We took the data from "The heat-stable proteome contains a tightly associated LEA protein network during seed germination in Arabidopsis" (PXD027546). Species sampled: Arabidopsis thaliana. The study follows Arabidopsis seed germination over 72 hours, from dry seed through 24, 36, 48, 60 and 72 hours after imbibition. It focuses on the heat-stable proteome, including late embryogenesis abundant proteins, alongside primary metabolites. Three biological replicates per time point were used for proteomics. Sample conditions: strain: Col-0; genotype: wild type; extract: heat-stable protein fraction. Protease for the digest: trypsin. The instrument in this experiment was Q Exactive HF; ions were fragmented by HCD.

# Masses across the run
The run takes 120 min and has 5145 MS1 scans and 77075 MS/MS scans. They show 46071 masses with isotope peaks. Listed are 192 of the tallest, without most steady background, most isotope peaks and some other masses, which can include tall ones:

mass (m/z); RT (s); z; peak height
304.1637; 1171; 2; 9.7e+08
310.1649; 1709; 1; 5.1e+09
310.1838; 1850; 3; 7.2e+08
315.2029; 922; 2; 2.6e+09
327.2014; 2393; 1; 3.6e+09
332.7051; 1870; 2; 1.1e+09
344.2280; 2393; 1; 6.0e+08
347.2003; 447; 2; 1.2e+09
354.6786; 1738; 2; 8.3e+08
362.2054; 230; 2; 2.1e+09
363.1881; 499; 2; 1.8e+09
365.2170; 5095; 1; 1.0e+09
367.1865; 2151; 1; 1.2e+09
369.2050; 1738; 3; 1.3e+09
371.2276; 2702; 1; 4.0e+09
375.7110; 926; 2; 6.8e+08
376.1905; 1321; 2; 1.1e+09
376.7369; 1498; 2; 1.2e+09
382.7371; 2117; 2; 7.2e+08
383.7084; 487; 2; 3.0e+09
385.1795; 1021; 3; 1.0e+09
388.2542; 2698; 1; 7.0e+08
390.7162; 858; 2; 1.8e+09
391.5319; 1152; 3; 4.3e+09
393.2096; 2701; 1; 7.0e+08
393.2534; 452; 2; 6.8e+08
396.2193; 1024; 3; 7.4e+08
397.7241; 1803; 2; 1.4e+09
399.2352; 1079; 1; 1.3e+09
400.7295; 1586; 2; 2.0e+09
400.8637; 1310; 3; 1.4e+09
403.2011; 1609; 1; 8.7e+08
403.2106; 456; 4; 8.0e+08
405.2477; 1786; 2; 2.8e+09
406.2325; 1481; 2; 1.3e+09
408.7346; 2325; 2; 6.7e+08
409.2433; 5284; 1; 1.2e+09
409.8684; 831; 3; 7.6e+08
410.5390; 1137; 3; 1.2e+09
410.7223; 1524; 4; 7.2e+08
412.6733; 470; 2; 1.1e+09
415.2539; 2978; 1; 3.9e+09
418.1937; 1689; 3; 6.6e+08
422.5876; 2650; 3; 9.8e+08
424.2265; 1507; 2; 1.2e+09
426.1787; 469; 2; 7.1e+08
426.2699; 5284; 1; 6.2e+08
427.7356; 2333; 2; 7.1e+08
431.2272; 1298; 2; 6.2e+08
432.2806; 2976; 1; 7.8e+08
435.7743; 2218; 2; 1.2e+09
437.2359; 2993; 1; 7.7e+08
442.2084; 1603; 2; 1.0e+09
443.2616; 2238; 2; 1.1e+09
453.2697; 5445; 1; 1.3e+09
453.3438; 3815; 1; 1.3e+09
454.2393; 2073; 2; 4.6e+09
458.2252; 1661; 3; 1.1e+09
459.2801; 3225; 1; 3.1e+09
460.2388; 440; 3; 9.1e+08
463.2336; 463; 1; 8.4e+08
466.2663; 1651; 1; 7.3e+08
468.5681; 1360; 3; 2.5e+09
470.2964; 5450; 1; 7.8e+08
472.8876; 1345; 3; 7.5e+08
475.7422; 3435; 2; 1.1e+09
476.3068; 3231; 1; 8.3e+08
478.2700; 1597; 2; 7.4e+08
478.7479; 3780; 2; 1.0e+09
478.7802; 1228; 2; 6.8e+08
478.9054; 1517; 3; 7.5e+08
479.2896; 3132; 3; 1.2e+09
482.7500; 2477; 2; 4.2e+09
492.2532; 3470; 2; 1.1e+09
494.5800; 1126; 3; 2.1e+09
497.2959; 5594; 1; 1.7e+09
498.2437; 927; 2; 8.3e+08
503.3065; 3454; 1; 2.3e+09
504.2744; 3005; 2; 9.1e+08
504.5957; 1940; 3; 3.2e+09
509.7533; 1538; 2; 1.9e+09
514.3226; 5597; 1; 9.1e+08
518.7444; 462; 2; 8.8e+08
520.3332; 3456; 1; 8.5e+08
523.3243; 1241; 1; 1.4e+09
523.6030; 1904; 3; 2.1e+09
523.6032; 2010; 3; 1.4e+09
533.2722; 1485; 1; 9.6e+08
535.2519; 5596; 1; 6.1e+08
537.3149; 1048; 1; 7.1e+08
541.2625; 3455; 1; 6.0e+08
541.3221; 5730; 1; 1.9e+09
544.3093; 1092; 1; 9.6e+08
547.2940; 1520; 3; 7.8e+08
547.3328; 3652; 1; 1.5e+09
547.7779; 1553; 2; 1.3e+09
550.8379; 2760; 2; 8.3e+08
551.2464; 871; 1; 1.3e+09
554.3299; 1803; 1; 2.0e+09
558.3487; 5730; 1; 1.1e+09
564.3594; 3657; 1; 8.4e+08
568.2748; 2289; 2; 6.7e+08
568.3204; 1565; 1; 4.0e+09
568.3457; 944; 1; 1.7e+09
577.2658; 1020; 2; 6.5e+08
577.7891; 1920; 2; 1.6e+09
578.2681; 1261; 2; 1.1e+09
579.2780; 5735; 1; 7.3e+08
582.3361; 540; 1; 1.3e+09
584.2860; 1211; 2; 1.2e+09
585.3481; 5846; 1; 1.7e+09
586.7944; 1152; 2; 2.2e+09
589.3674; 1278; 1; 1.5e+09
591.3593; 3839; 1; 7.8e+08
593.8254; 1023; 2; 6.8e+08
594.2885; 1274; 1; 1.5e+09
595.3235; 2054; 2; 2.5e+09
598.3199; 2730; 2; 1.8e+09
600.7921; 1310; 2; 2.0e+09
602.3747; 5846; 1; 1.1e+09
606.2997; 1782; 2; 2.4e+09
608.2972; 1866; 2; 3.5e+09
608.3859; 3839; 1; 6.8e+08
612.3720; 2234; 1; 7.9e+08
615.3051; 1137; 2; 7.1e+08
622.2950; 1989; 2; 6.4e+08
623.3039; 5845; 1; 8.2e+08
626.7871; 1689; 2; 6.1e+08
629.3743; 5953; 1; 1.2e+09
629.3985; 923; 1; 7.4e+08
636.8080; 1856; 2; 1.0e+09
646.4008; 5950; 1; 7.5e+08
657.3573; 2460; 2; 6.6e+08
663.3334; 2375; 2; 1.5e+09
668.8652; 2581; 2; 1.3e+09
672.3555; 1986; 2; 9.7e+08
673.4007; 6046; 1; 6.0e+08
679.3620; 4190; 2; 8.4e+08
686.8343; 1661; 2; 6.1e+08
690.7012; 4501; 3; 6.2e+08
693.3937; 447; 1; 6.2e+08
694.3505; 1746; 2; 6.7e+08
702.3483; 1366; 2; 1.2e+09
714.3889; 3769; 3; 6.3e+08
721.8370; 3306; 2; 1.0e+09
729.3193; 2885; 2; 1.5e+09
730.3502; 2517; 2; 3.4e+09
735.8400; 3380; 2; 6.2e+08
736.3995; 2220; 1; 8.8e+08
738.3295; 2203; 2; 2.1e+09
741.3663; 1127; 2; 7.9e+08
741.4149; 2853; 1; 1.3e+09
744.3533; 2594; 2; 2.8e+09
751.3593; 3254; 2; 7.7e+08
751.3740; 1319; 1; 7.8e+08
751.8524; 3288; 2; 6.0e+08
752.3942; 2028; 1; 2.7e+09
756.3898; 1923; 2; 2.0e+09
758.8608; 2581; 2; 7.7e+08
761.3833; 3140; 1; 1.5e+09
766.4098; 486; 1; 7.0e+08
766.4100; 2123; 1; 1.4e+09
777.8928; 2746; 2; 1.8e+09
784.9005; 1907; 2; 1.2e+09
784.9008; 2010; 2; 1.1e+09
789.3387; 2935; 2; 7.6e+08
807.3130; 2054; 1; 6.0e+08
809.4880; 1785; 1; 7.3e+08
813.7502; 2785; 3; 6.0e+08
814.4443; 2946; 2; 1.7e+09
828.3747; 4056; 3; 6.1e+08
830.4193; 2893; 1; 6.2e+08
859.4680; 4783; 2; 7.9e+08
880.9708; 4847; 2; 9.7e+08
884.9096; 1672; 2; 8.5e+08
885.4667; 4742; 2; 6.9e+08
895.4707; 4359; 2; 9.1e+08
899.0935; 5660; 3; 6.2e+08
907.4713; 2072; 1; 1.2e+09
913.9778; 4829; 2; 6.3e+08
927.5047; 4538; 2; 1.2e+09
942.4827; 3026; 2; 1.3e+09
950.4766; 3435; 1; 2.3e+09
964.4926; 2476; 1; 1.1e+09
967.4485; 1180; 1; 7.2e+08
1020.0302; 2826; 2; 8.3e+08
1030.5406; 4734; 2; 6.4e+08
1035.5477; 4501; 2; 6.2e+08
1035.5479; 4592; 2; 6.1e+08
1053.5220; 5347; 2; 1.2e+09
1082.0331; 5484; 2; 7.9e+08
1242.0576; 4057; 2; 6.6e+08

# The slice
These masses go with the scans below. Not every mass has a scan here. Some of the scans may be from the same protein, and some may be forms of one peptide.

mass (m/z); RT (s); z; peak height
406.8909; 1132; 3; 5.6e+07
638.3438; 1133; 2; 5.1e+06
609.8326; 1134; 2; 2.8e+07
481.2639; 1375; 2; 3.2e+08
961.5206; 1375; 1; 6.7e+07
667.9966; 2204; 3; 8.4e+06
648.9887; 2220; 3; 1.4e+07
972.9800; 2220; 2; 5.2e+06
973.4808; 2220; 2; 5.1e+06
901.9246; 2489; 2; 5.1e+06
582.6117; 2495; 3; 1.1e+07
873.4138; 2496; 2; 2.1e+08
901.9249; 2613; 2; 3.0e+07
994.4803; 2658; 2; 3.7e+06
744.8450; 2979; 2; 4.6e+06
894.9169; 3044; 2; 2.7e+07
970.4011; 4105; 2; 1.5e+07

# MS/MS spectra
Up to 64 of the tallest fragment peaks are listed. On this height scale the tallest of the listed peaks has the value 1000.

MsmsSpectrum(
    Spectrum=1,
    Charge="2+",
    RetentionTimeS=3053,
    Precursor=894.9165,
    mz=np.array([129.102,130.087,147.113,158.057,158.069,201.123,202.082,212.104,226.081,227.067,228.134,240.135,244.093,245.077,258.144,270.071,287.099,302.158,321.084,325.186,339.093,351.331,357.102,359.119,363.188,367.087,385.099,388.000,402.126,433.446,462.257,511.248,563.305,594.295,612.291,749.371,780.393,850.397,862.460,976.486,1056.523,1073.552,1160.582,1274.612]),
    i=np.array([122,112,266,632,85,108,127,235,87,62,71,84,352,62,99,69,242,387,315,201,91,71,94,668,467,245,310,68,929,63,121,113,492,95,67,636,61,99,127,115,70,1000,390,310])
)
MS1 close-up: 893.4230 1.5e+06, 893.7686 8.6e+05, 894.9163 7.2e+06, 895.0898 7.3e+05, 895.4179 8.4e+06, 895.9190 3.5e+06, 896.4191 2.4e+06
Ion assignments: 1073.55 is y10; 402.13 is b3; 749.37 is y7; 158.06 is b1; 563.31 is y5; 363.19 is y3; 1160.58 is y11; 385.10 is b3-17; 147.11 is y1; 287.10 is b2; 212.10 is int(PN); 325.19 is int(PNL); 202.08 is int(NS); 862.46 is y8; 129.10 is y1-18; 462.26 is y4; 511.25 is int(PNLGE); 130.09 is y1-17; 201.12 is int(TV); 258.14 is y2-18; 228.13 is int(IN); 1056.52 is y10-17; 270.07 is b2-17; 245.08 is int(ED); 227.07 is int(ED-18)
Leading candidate: [Carbamyl]-NEDINSPNLGETVSEK (0.80)
Protein: Late embryogenesis abundant protein (LEA) family protein (At3g17520, F4J573), if the peptide is right

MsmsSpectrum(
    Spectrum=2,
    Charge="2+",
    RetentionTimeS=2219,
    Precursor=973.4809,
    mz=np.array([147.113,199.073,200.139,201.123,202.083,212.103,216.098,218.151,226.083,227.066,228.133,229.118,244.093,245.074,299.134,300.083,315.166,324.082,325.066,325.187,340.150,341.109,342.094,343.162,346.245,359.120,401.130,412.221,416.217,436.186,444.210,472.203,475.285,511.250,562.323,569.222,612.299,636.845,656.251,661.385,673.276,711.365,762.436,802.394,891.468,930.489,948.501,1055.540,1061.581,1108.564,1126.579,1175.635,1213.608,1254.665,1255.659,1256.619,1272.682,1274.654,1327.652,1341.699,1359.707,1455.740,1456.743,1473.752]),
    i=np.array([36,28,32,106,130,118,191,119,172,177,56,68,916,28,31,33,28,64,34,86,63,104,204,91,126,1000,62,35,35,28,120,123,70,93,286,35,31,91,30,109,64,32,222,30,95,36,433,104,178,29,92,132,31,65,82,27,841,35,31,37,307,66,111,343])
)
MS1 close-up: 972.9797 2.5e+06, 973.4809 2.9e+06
Ion assignments: 359.12 is b3; 244.09 is b2; 1272.68 is y12; 948.50 is y9; 1473.75 is y14; 1359.71 is y13; 562.32 is y5; 762.44 is y7; 342.09 is b3-17; 216.10 is a2; 1061.58 is y10; 227.07 is b2-17; 226.08 is b2-18; 1175.64 is y11; 202.08 is int(NS); 346.25 is y3; 472.20 is b4; 444.21 is a4; 218.15 is y2; 212.10 is int(PN); 1456.74 is y14-17; 661.39 is y6; 201.12 is y2-17; 341.11 is b3-18; 891.47 is y8; 511.25 is int(PNLGE); 343.16 is int(DIN); 636.85 is y12^2+; 325.19 is int(PNL); 1255.66 is y12-17; 475.29 is y4; 229.12 is int(DI); 1455.74 is y14-18; 1254.67 is y12-18; 673.28 is b6; 228.13 is int(IN); 1341.70 is y13-18; 930.49 is y9-18; 147.11 is y1; 412.22 is int(INSP); 416.22 is int(SEKA); 569.22 is b5-17; 200.14 is y2-18; 299.13 is int(NSP); 612.30 is int(PNLGET); 656.25 is b6-17; 315.17 is int(INS)
Leading candidate: NEDINSPNLGETVSEKAK as its M+1 isotope (0.99)
Protein: Late embryogenesis abundant protein (LEA) family protein (At3g17520, F4J573)

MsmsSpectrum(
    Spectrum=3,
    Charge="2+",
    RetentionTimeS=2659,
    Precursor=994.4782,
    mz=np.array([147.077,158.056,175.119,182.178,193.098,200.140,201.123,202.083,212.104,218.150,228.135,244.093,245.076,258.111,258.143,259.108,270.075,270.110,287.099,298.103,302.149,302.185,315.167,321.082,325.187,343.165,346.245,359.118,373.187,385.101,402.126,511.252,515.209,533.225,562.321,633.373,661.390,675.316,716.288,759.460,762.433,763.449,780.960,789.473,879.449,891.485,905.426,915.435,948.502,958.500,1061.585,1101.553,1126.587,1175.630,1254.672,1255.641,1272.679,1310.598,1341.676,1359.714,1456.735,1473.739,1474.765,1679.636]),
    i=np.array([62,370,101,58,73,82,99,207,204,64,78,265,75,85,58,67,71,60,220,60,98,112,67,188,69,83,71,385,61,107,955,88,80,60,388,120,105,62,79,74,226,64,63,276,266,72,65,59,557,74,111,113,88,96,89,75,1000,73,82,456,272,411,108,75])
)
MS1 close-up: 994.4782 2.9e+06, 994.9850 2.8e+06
Ion assignments: 1272.68 is y12; 402.13 is b3; 948.50 is y9; 1359.71 is y13; 562.32 is y5; 158.06 is b1; 1456.74 is y14-17; 762.43 is y7; 287.10 is b2; 202.08 is int(NS); 212.10 is int(PN); 1061.59 is y10; 385.10 is b3-17; 661.39 is y6; 201.12 is y2-17; 1175.63 is y11; 1254.67 is y12-18; 511.25 is int(PNLGE); 200.14 is y2-18; 515.21 is b4; 716.29 is b6; 228.14 is int(IN); 245.08 is int(ED); 891.49 is y8; 346.25 is y3; 270.08 is b2-17; 325.19 is int(PNL); 315.17 is int(INS); 218.15 is y2; 258.14 is int(EK)
Leading candidate: [Carbamyl]-NEDINSPNLGETVSEKAK (0.90)
Protein: Late embryogenesis abundant protein (LEA) family protein (At3g17520, F4J573)

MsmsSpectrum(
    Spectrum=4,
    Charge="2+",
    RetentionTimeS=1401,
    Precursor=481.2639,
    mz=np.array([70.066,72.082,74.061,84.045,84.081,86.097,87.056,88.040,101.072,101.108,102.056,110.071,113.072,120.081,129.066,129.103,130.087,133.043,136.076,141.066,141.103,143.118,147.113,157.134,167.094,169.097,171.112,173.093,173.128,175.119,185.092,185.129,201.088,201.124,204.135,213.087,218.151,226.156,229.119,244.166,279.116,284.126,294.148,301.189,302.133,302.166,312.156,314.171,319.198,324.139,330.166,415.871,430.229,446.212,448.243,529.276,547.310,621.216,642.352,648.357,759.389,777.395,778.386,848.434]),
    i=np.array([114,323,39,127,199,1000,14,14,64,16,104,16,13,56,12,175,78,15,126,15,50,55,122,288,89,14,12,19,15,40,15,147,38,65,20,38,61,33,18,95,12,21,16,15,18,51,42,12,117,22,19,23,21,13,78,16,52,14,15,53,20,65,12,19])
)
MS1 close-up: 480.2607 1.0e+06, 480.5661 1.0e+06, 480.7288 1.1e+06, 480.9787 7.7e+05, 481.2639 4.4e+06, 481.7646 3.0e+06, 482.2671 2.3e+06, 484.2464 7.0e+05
Ion assignments: 86.10 is immonium L/I; 72.08 is immonium V; 157.13 is a2; 84.08 is immonium K-17; 129.10 is y1-18; 185.13 is b2; 84.05 is immonium E-18; 147.11 is y1; 319.20 is y3; 102.06 is immonium E; 130.09 is y1-17; 448.24 is y4; 777.40 is y7; 201.12 is y2-17; 218.15 is y2; 648.36 is y6; 547.31 is y5; 312.16 is int(ETV-18); 74.06 is immonium T; 201.09 is int(AE); 430.23 is y4-18; 284.13 is int(AET-18); 759.39 is y7-18; 330.17 is int(ETV); 173.09 is int(TA); 848.43 is y8; 302.13 is int(AET); 229.12 is int(VE); 101.11 is immonium K; 301.19 is y3-18; 314.17 is b3
Leading candidate: LAETVETAK (0.99)
Protein: Late embryogenesis abundant protein (LEA) family protein (At3g17520, F4J573)

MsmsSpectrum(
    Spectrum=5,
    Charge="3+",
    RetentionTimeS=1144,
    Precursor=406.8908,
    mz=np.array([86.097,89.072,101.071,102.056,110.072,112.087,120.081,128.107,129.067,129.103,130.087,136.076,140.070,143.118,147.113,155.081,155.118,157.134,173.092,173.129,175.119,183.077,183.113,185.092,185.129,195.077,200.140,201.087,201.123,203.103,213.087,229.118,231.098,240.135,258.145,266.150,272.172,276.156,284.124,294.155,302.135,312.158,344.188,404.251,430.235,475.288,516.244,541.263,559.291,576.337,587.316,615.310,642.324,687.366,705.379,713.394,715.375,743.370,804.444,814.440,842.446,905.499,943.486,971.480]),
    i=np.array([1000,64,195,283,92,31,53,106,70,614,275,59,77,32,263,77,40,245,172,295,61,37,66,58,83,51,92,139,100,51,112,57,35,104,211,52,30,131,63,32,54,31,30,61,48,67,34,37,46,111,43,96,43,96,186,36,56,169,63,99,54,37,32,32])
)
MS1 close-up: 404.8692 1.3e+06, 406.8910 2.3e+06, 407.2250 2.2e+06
Against scan 4, this peptide measures about 257.14 Da heavier. Recurring here: scan 4's b2 and y1. Shifted by that mass: scan 4's y2 to 475.29 (y4 here), y3 to 576.34 (y5 here), y4 to 705.38 (y6 here), y5 to 804.44 (y7 here), y6 to 905.50 (y8 here).
Ion assignments: 86.10 is immonium L/I; 129.10 is y1-18; 102.06 is immonium E; 130.09 is y1-17; 147.11 is y1; 157.13 is a2; 258.15 is y2-18; 705.38 is y6; 276.16 is y2; 576.34 is y5; 687.37 is y6-18; 185.13 is b2; 475.29 is y4; 284.12 is int(AET-18); 804.44 is y7; 404.25 is y3; 302.14 is int(AET); 905.50 is y8; 344.19 is y6-18^2+
Leading candidate: LAETVETAKEK (0.99)
Protein: Late embryogenesis abundant protein (LEA) family protein (At3g17520, F4J573)

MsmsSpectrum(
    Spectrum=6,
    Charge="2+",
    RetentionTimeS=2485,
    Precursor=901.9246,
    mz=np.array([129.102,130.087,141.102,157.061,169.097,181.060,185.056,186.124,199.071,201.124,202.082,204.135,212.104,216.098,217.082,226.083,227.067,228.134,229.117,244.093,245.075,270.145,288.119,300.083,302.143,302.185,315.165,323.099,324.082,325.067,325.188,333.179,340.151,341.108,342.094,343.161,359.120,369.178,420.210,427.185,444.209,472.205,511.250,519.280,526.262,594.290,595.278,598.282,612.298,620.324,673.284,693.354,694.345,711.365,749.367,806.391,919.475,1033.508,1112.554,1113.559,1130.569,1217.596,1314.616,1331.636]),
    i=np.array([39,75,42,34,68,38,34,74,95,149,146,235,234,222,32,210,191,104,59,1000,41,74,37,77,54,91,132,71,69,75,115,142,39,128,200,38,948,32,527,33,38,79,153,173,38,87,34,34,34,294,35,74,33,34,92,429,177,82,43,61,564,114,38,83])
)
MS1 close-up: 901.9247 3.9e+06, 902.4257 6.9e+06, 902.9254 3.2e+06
Ion assignments: 244.09 is b2; 359.12 is b3; 1130.57 is y10; 420.21 is y3; 806.39 is y7; 620.32 is y5; 212.10 is int(PN); 216.10 is a2; 226.08 is b2-18; 342.09 is b3-17; 227.07 is b2-17; 919.48 is y8; 519.28 is y4; 511.25 is int(PNLGE); 201.12 is int(TV); 202.08 is int(NS); 333.18 is y2; 315.17 is y2-18; 341.11 is b3-18; 325.19 is int(PNL); 1217.60 is y11; 228.13 is int(IN); 749.37 is y6; 1331.64 is y12; 1033.51 is y9; 472.21 is b4; 130.09 is y1-17; 1113.56 is y10-17; 229.12 is int(DI); 1112.55 is y10-18; 245.08 is int(ED); 129.10 is y1-18; 343.16 is int(DIN); 444.21 is a4; 1314.62 is y12-17; 288.12 is int(GET); 673.28 is b6; 612.30 is int(PNLGET); 217.08 is int(ED-28)
Leading candidate: NEDINSPNLGETVSE[Carbamidomethyl]K (0.45); NEDINSPNLGETVSEK[Carbamidomethyl] (0.30)
Protein: Late embryogenesis abundant protein (LEA) family protein (At3g17520, F4J573), if the peptide is right

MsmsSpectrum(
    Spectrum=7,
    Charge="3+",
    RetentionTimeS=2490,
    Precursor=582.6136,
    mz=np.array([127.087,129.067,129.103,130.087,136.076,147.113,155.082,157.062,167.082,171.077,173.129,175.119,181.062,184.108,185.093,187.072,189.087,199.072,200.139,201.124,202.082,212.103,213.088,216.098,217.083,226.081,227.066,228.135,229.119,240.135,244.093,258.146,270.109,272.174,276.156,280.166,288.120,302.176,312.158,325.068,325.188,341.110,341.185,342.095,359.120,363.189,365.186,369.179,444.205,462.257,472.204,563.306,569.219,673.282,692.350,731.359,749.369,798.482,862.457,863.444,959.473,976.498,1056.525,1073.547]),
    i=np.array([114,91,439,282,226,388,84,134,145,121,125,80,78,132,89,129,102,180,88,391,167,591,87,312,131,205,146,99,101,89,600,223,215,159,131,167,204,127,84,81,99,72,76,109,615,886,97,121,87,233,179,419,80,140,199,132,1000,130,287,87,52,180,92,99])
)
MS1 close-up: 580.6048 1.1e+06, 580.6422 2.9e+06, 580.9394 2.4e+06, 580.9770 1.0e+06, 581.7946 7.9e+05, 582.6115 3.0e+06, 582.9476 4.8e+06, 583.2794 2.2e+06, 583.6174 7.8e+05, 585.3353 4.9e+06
Ion assignments: 749.37 is y7; 363.19 is y3; 359.12 is b3; 244.09 is b2; 212.10 is int(PN); 129.10 is y1-18; 563.31 is y5; 201.12 is int(TV); 147.11 is y1; 216.10 is a2; 862.46 is y8; 130.09 is y1-17; 462.26 is y4; 258.15 is y2-18; 270.11 is int(GET-18); 226.08 is b2-18; 288.12 is int(GET); 692.35 is y6; 976.50 is y9; 199.07 is int(SE-18); 472.20 is b4; 202.08 is int(NS); 227.07 is b2-17; 167.08 is int(SP-18); 673.28 is b6; 731.36 is y7-18; 184.11 is int(PN-28); 217.08 is int(SE); 276.16 is y2; 187.07 is int(GE); 173.13 is int(TV-28); 342.10 is b3-17; 189.09 is int(SE-28); 229.12 is int(DI); 228.14 is int(IN); 1073.55 is y10; 325.19 is int(PNL); 1056.53 is y10-17; 185.09 is int(SP); 200.14 is int(IN-28); 569.22 is b5-17; 341.11 is b3-18; 959.47 is y9-17
Leading candidate: NEDINSPNLGETVSEK (0.99)
Protein: Late embryogenesis abundant protein (LEA) family protein (At3g17520, F4J573)

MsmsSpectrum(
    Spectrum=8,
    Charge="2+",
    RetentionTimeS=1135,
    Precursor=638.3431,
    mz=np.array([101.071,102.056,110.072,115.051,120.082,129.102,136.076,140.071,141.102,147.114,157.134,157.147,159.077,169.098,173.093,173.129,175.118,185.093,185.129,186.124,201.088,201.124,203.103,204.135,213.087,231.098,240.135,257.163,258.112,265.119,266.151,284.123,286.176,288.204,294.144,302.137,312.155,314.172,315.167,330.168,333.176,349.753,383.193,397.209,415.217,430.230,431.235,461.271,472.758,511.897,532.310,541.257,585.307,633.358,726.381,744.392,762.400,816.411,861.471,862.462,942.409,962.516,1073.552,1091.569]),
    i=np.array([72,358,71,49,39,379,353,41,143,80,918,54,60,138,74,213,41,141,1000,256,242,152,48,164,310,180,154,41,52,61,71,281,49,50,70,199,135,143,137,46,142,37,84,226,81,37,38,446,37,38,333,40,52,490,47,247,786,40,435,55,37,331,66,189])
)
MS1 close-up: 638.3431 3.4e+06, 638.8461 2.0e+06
Against scan 5, this peptide measures about 57.02 Da heavier. Recurring here: that scan's b2 and y1. Shifted by that mass: that scan's y2 to 333.18, y3 to 461.27, y4 to 532.31, y5 to 633.36, y6 to 762.40.
Ion assignments: 185.13 is b2; 157.13 is a2; 762.40 is y6; 633.36 is y5; 461.27 is y3; 861.47 is y7; 129.10 is y1-18; 102.06 is immonium E; 532.31 is y4; 962.52 is y8; 213.09 is int(ET-18); 284.12 is int(AET-18); 744.39 is y6-18; 201.09 is int(AE); 397.21 is b4-18; 173.13 is int(TV-28); 302.14 is int(AET); 1091.57 is y9; 231.10 is int(ET); 201.12 is int(TV); 314.17 is b3; 333.18 is y2; 315.17 is y2-18; 312.16 is int(ETV-18); 415.22 is b4; 147.11 is y1; 173.09 is int(TA); 1073.55 is y9-18; 286.18 is a3; 203.10 is int(ET-28); 330.17 is int(ETV); 431.24 is y7^2+; 430.23 is int(ETAK); 472.76 is y8-18^2+
Leading candidate: LAETVETAKE[Carbamidomethyl]K (0.70); LAETVETAKEK[Carbamidomethyl] (0.05)
Protein: Late embryogenesis abundant protein (LEA) family protein (At3g17520, F4J573), if the peptide is right

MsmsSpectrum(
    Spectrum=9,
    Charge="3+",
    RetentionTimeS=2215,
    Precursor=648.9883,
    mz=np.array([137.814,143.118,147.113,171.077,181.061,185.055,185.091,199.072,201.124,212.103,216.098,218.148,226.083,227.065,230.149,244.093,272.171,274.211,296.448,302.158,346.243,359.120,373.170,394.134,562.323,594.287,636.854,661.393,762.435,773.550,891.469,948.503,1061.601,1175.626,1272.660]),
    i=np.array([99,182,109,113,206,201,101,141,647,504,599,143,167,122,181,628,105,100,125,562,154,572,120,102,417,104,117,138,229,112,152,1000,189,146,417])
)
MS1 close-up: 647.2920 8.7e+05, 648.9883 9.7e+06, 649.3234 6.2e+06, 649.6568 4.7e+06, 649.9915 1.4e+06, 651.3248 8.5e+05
Against scan 3, this peptide measures about 43.00 Da lighter. Recurring here: scan 3's y5, y6, y7, y8, y9, y10, y11 and y12. Moved by the same mass: scan 3's b2 to 244.09, b3 to 359.12.
Ion assignments: 948.50 is y9; 201.12 is y2-17; 244.09 is b2; 216.10 is a2; 359.12 is b3; 212.10 is int(PN); 1272.66 is y12; 562.32 is y5; 762.44 is y7; 1061.60 is y10; 226.08 is b2-18; 346.24 is y3; 891.47 is y8; 1175.63 is y11; 218.15 is y2; 661.39 is y6; 227.07 is b2-17; 636.85 is y12^2+; 147.11 is y1; 185.09 is int(SP)
Leading candidate: NEDINSPNLGETVSEKAK (0.99)
Protein: Late embryogenesis abundant protein (LEA) family protein (At3g17520, F4J573)

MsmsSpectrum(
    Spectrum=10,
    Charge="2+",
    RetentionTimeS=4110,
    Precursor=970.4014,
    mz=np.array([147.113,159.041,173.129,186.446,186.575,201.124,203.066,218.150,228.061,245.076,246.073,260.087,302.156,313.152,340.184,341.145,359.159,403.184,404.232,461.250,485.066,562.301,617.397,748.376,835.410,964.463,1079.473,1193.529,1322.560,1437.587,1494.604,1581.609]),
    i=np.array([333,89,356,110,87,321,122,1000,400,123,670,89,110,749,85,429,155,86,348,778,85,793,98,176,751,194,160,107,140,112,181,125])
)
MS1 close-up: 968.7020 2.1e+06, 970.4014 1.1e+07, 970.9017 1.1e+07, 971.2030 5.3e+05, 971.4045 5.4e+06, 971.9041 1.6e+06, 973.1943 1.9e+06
Ion assignments: 218.15 is y2; 562.30 is y5; 461.25 is y4; 835.41 is y7; 246.07 is b2; 341.15 is b3-18; 228.06 is b2-18; 404.23 is y3; 147.11 is y1; 201.12 is y2-17; 964.46 is y8; 1494.60 is y13; 748.38 is y6; 1079.47 is y9; 359.16 is b3; 1322.56 is y11; 245.08 is int(DE); 1437.59 is y12; 1193.53 is y10; 159.04 is b1; 260.09 is int(SGD)
Leading candidate: [Carbamyl]-DSLSGDENDESWTGWAK (0.90)
Protein: Late embryogenesis abundant protein (LEA) family protein (At3g17520, F4J573)

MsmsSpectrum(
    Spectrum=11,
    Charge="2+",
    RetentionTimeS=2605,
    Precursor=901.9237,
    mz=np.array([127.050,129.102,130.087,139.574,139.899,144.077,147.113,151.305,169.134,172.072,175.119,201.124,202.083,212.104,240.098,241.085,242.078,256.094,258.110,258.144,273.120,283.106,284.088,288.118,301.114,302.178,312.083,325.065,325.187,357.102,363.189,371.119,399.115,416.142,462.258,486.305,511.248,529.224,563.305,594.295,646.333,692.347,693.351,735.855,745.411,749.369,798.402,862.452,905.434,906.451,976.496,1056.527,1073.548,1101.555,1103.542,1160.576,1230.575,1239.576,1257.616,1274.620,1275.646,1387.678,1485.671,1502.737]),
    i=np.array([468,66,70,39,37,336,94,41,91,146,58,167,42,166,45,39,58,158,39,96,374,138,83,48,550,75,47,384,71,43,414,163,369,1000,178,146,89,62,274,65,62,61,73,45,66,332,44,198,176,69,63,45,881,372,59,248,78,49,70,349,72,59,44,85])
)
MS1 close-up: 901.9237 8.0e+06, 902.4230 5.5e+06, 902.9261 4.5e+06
Against scan 7, this peptide measures about 57.01 Da heavier. The peaks in common include that scan's y3, y4, y5, y6, y7, y8, y9 and y10. Shifted by that mass: that scan's b2 to 301.11, b3 to 416.14, b4 to 529.22.
Ion assignments: 416.14 is b3; 1073.55 is y10; 301.11 is b2; 363.19 is y3; 273.12 is a2; 399.12 is b3-17; 1274.62 is y12; 144.08 is a1; 749.37 is y7; 563.31 is y5; 1160.58 is y11; 862.45 is y8; 462.26 is y4; 201.12 is int(TV); 212.10 is int(PN); 172.07 is b1; 283.11 is b2-18; 258.14 is y2-18; 147.11 is y1; 511.25 is int(PNLGE); 1502.74 is y14; 284.09 is b2-17; 325.19 is int(PNL); 130.09 is y1-17; 129.10 is y1-18; 976.50 is y9; 529.22 is b4; 692.35 is y6; 288.12 is int(GET); 1056.53 is y10-17; 202.08 is int(NS)
Leading candidate: [Carbamidomethyl]-NEDINSPNLGETVSEK (0.75); NE[Carbamidomethyl]DINSPNLGETVSEK (0.10)
Protein: Late embryogenesis abundant protein (LEA) family protein (At3g17520, F4J573)

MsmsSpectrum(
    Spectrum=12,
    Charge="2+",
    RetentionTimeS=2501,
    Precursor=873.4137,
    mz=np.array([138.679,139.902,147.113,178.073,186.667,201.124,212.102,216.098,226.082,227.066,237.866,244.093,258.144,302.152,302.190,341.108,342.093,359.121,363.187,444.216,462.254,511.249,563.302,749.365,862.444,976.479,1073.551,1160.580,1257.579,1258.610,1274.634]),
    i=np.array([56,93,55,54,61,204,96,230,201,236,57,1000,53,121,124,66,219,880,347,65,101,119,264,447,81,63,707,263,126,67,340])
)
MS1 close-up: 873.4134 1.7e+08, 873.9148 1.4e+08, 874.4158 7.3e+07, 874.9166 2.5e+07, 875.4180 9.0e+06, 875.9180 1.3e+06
Same neutral mass as scan 7, in a different charge state and at about the same time. The peaks in common include that scan's y1, y3, y4, y5, y7, y8, y9 and y10.
Ion assignments: 244.09 is b2; 359.12 is b3; 1073.55 is y10; 749.37 is y7; 363.19 is y3; 1274.63 is y12; 563.30 is y5; 1160.58 is y11; 227.07 is b2-17; 216.10 is a2; 342.09 is b3-17; 201.12 is int(TV); 226.08 is b2-18; 1257.58 is y12-17; 511.25 is int(PNLGE); 462.25 is y4; 212.10 is int(PN); 862.44 is y8; 341.11 is b3-18; 976.48 is y9; 147.11 is y1; 258.14 is y2-18
Leading candidate: NEDINSPNLGETVSEK (0.99)
Protein: Late embryogenesis abundant protein (LEA) family protein (At3g17520, F4J573)

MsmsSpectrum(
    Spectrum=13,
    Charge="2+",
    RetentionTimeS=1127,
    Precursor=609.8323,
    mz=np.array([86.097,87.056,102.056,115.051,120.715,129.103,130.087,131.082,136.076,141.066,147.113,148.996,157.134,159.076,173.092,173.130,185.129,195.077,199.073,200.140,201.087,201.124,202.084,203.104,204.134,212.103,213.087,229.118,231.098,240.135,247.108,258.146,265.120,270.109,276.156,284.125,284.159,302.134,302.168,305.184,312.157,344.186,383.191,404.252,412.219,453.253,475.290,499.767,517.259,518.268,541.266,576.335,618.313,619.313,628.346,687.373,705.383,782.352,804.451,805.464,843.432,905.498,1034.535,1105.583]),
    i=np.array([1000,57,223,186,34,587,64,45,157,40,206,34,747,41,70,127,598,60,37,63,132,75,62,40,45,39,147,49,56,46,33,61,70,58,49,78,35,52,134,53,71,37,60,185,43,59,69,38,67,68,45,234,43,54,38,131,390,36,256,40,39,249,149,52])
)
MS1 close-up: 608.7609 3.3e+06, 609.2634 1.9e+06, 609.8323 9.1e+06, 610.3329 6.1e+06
Same neutral mass as scan 5, in a different charge state and at about the same time. Recurring here: that scan's y1, y2, y3, y4, y5, y6, y7 and y8.
Ion assignments: 86.10 is immonium L/I; 157.13 is a2; 185.13 is b2; 129.10 is y1-18; 705.38 is y6; 804.45 is y7; 905.50 is y8; 576.34 is y5; 102.06 is immonium E; 147.11 is y1; 404.25 is y3; 1034.54 is y9; 213.09 is int(ET-18); 201.09 is int(AE); 687.37 is y6-18; 173.13 is int(TV-28); 284.13 is int(AET-18); 201.12 is int(TV); 173.09 is int(TA); 475.29 is y4; 130.09 is y1-17; 200.14 is int(AK); 258.15 is y2-18; 453.25 is y8^2+; 231.10 is int(ET); 1105.58 is y10; 302.13 is int(AET); 276.16 is y2; 229.12 is int(VE); 203.10 is int(ET-28); 344.19 is y6-18^2+
Leading candidate: LAETVETAKEK (0.99)
Protein: Late embryogenesis abundant protein (LEA) family protein (At3g17520, F4J573)

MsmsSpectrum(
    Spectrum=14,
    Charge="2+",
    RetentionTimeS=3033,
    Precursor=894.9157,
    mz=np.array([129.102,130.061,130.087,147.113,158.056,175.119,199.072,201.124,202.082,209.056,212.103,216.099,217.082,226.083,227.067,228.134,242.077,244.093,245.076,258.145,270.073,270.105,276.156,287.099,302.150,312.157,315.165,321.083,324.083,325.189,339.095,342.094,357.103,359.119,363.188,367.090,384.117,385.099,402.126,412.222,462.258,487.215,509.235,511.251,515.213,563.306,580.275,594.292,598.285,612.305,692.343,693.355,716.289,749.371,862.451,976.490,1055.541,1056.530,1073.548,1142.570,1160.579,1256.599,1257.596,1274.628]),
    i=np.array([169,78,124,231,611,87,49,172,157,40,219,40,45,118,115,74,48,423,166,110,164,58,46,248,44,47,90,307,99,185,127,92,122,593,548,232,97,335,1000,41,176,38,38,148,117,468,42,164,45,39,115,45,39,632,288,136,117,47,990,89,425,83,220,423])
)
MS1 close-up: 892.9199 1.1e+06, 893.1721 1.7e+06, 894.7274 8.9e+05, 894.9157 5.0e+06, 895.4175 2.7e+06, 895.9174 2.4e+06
Compared with scan 7, the neutral mass is about 43.00 Da heavier. Shared peaks include scan 7's y3, y4, y5, y6, y7, y8, y9 and y10. Shifted by that mass: that scan's b2 to 287.10, b3 to 402.13, b4 to 515.21, b6 to 716.29.
Ion assignments: 402.13 is b3; 1073.55 is y10; 749.37 is y7; 158.06 is b1; 363.19 is y3; 563.31 is y5; 1160.58 is y11; 1274.63 is y12; 385.10 is b3-17; 862.45 is y8; 287.10 is b2; 147.11 is y1; 1257.60 is y12-17; 212.10 is int(PN); 325.19 is int(PNL); 462.26 is y4; 201.12 is int(TV); 129.10 is y1-18; 245.08 is int(ED); 270.07 is b2-17; 202.08 is int(NS); 511.25 is int(PNLGE); 976.49 is y9; 130.09 is y1-17; 1055.54 is y10-18; 515.21 is b4; 227.07 is int(ED-18); 692.34 is y6; 258.15 is y2-18; 384.12 is b3-18; 315.17 is int(INS); 1142.57 is y11-18; 1256.60 is y12-18; 130.06 is a1; 228.13 is int(IN); 199.07 is int(SE-18); 1056.53 is y10-17; 276.16 is y2; 217.08 is int(SE); 412.22 is int(INSP); 716.29 is b6; 612.31 is int(PNLGET); 487.22 is a4
Leading candidate: [Carbamyl]-NEDINSPNLGETVSEK (0.75)
Protein: Late embryogenesis abundant protein (LEA) family protein (At3g17520, F4J573), if the peptide is right

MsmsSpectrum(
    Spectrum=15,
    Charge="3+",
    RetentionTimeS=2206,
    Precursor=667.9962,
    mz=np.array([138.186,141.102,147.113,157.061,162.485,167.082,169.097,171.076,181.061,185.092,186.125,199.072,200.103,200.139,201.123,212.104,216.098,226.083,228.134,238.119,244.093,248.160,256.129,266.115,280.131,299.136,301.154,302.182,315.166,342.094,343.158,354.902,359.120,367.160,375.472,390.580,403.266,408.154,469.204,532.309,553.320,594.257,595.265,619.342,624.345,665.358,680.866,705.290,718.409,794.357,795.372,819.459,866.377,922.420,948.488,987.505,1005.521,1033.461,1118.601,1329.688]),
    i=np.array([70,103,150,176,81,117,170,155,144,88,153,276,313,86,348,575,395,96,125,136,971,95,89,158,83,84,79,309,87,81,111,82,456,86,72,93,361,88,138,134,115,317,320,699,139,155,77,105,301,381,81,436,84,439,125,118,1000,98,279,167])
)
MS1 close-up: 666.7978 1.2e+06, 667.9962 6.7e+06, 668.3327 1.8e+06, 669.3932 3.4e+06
Against scan 9, this peptide measures about 57.02 Da heavier. The peaks in common include that scan's b2, b3 and y1. Shifted by that mass: scan 9's y3 to 403.27, y5 to 619.34, y6 to 718.41, y7 to 819.46, y9 to 1005.52.
Ion assignments: 1005.52 is y9; 244.09 is b2; 619.34 is y5; 212.10 is int(PN); 359.12 is b3; 819.46 is y7; 216.10 is a2; 403.27 is y3; 201.12 is y2-17; 718.41 is y6; 1118.60 is y10; 665.36 is y12^2+; 147.11 is y1; 532.31 is y4; 228.13 is int(IN); 987.51 is y9-18; 167.08 is int(SP-18); 343.16 is int(DIN); 226.08 is b2-18; 185.09 is int(SP); 315.17 is int(EK[Carbamidomethyl]); 200.14 is y2-18; 299.14 is int(NSP); 342.09 is b3-17
Leading candidate: NEDINSPNLGETVSEK[Carbamidomethyl]AK (0.65); NEDINSPNLGETVSE[Carbamidomethyl]KAK (0.05)
Protein: Late embryogenesis abundant protein (LEA) family protein (At3g17520, F4J573), if the peptide is right

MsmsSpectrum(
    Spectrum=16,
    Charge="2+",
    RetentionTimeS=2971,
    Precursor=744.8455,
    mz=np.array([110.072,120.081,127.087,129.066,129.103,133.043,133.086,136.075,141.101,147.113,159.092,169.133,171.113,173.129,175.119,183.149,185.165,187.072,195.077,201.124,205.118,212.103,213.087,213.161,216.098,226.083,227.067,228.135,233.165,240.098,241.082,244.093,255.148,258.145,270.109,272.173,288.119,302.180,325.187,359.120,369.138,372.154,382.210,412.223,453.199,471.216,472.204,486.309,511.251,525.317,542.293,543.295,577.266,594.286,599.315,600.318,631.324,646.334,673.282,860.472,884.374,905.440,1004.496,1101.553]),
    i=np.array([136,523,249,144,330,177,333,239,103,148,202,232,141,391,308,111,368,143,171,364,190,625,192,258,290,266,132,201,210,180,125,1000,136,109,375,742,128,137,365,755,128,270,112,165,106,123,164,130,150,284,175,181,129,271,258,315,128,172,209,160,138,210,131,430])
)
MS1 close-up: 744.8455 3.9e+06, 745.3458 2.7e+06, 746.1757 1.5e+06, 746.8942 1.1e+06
Against scan 12, the neutral mass is about 257.14 Da lighter. Shared peaks include that scan's b2 and b3. Moved by the same mass: scan 12's y4 to 205.12 (y2 here).
Ion assignments: 244.09 is b2; 359.12 is b3; 216.10 is a2; 226.08 is b2-18; 673.28 is b6; 205.12 is y2; 472.20 is b4; 884.37 is b8; 227.07 is b2-17
Leading candidate: NEDINSPNLGETVS (0.75)
Protein: Late embryogenesis abundant protein (LEA) family protein (At3g17520, F4J573), if the peptide is right

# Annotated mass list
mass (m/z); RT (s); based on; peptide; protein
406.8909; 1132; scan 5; LAETVETAKEK; Late embryogenesis abundant protein (LEA) family protein (F4J573)
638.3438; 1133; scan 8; LAETVETAKE[Carbamidomethyl]K (uncertain); Late embryogenesis abundant protein (LEA) family protein (F4J573), if the peptide is right
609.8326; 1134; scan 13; LAETVETAKEK; Late embryogenesis abundant protein (LEA) family protein (F4J573)
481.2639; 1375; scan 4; LAETVETAK; Late embryogenesis abundant protein (LEA) family protein (F4J573)
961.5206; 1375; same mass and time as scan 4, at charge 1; LAETVETAK; Late embryogenesis abundant protein (LEA) family protein (F4J573)
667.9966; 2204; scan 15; NEDINSPNLGETVSEK[Carbamidomethyl]AK (uncertain); Late embryogenesis abundant protein (LEA) family protein (F4J573), if the peptide is right
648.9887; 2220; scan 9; NEDINSPNLGETVSEKAK; Late embryogenesis abundant protein (LEA) family protein (F4J573)
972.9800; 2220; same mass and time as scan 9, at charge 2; NEDINSPNLGETVSEKAK; Late embryogenesis abundant protein (LEA) family protein (F4J573)
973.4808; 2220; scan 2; NEDINSPNLGETVSEKAK as its M+1 isotope; Late embryogenesis abundant protein (LEA) family protein (F4J573)
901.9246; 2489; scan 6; NEDINSPNLGETVSE[Carbamidomethyl]K (only a guess); Late embryogenesis abundant protein (LEA) family protein (F4J573), if the peptide is right
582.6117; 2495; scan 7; NEDINSPNLGETVSEK; Late embryogenesis abundant protein (LEA) family protein (F4J573)
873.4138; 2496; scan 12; NEDINSPNLGETVSEK; Late embryogenesis abundant protein (LEA) family protein (F4J573)
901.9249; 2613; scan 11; [Carbamidomethyl]-NEDINSPNLGETVSEK (site uncertain); Late embryogenesis abundant protein (LEA) family protein (F4J573)
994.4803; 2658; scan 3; [Carbamyl]-NEDINSPNLGETVSEKAK; Late embryogenesis abundant protein (LEA) family protein (F4J573)
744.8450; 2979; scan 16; NEDINSPNLGETVS (uncertain); Late embryogenesis abundant protein (LEA) family protein (F4J573), if the peptide is right
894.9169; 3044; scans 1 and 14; [Carbamyl]-NEDINSPNLGETVSEK (uncertain); Late embryogenesis abundant protein (LEA) family protein (F4J573), if the peptide is right
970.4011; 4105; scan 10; [Carbamyl]-DSLSGDENDESWTGWAK; Late embryogenesis abundant protein (LEA) family protein (F4J573)

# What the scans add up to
- Scans 2, 3, 4, 5, 7, 9, 10, 11, 12 and 13: 5 peptides of Late embryogenesis abundant protein (LEA) family protein (At3g17520, F4J573). These scans cover residues 143-159, 166-183 and 200-210 of its 298 residues. Scans 1, 6, 8, 14, 15 and 16 may belong here too.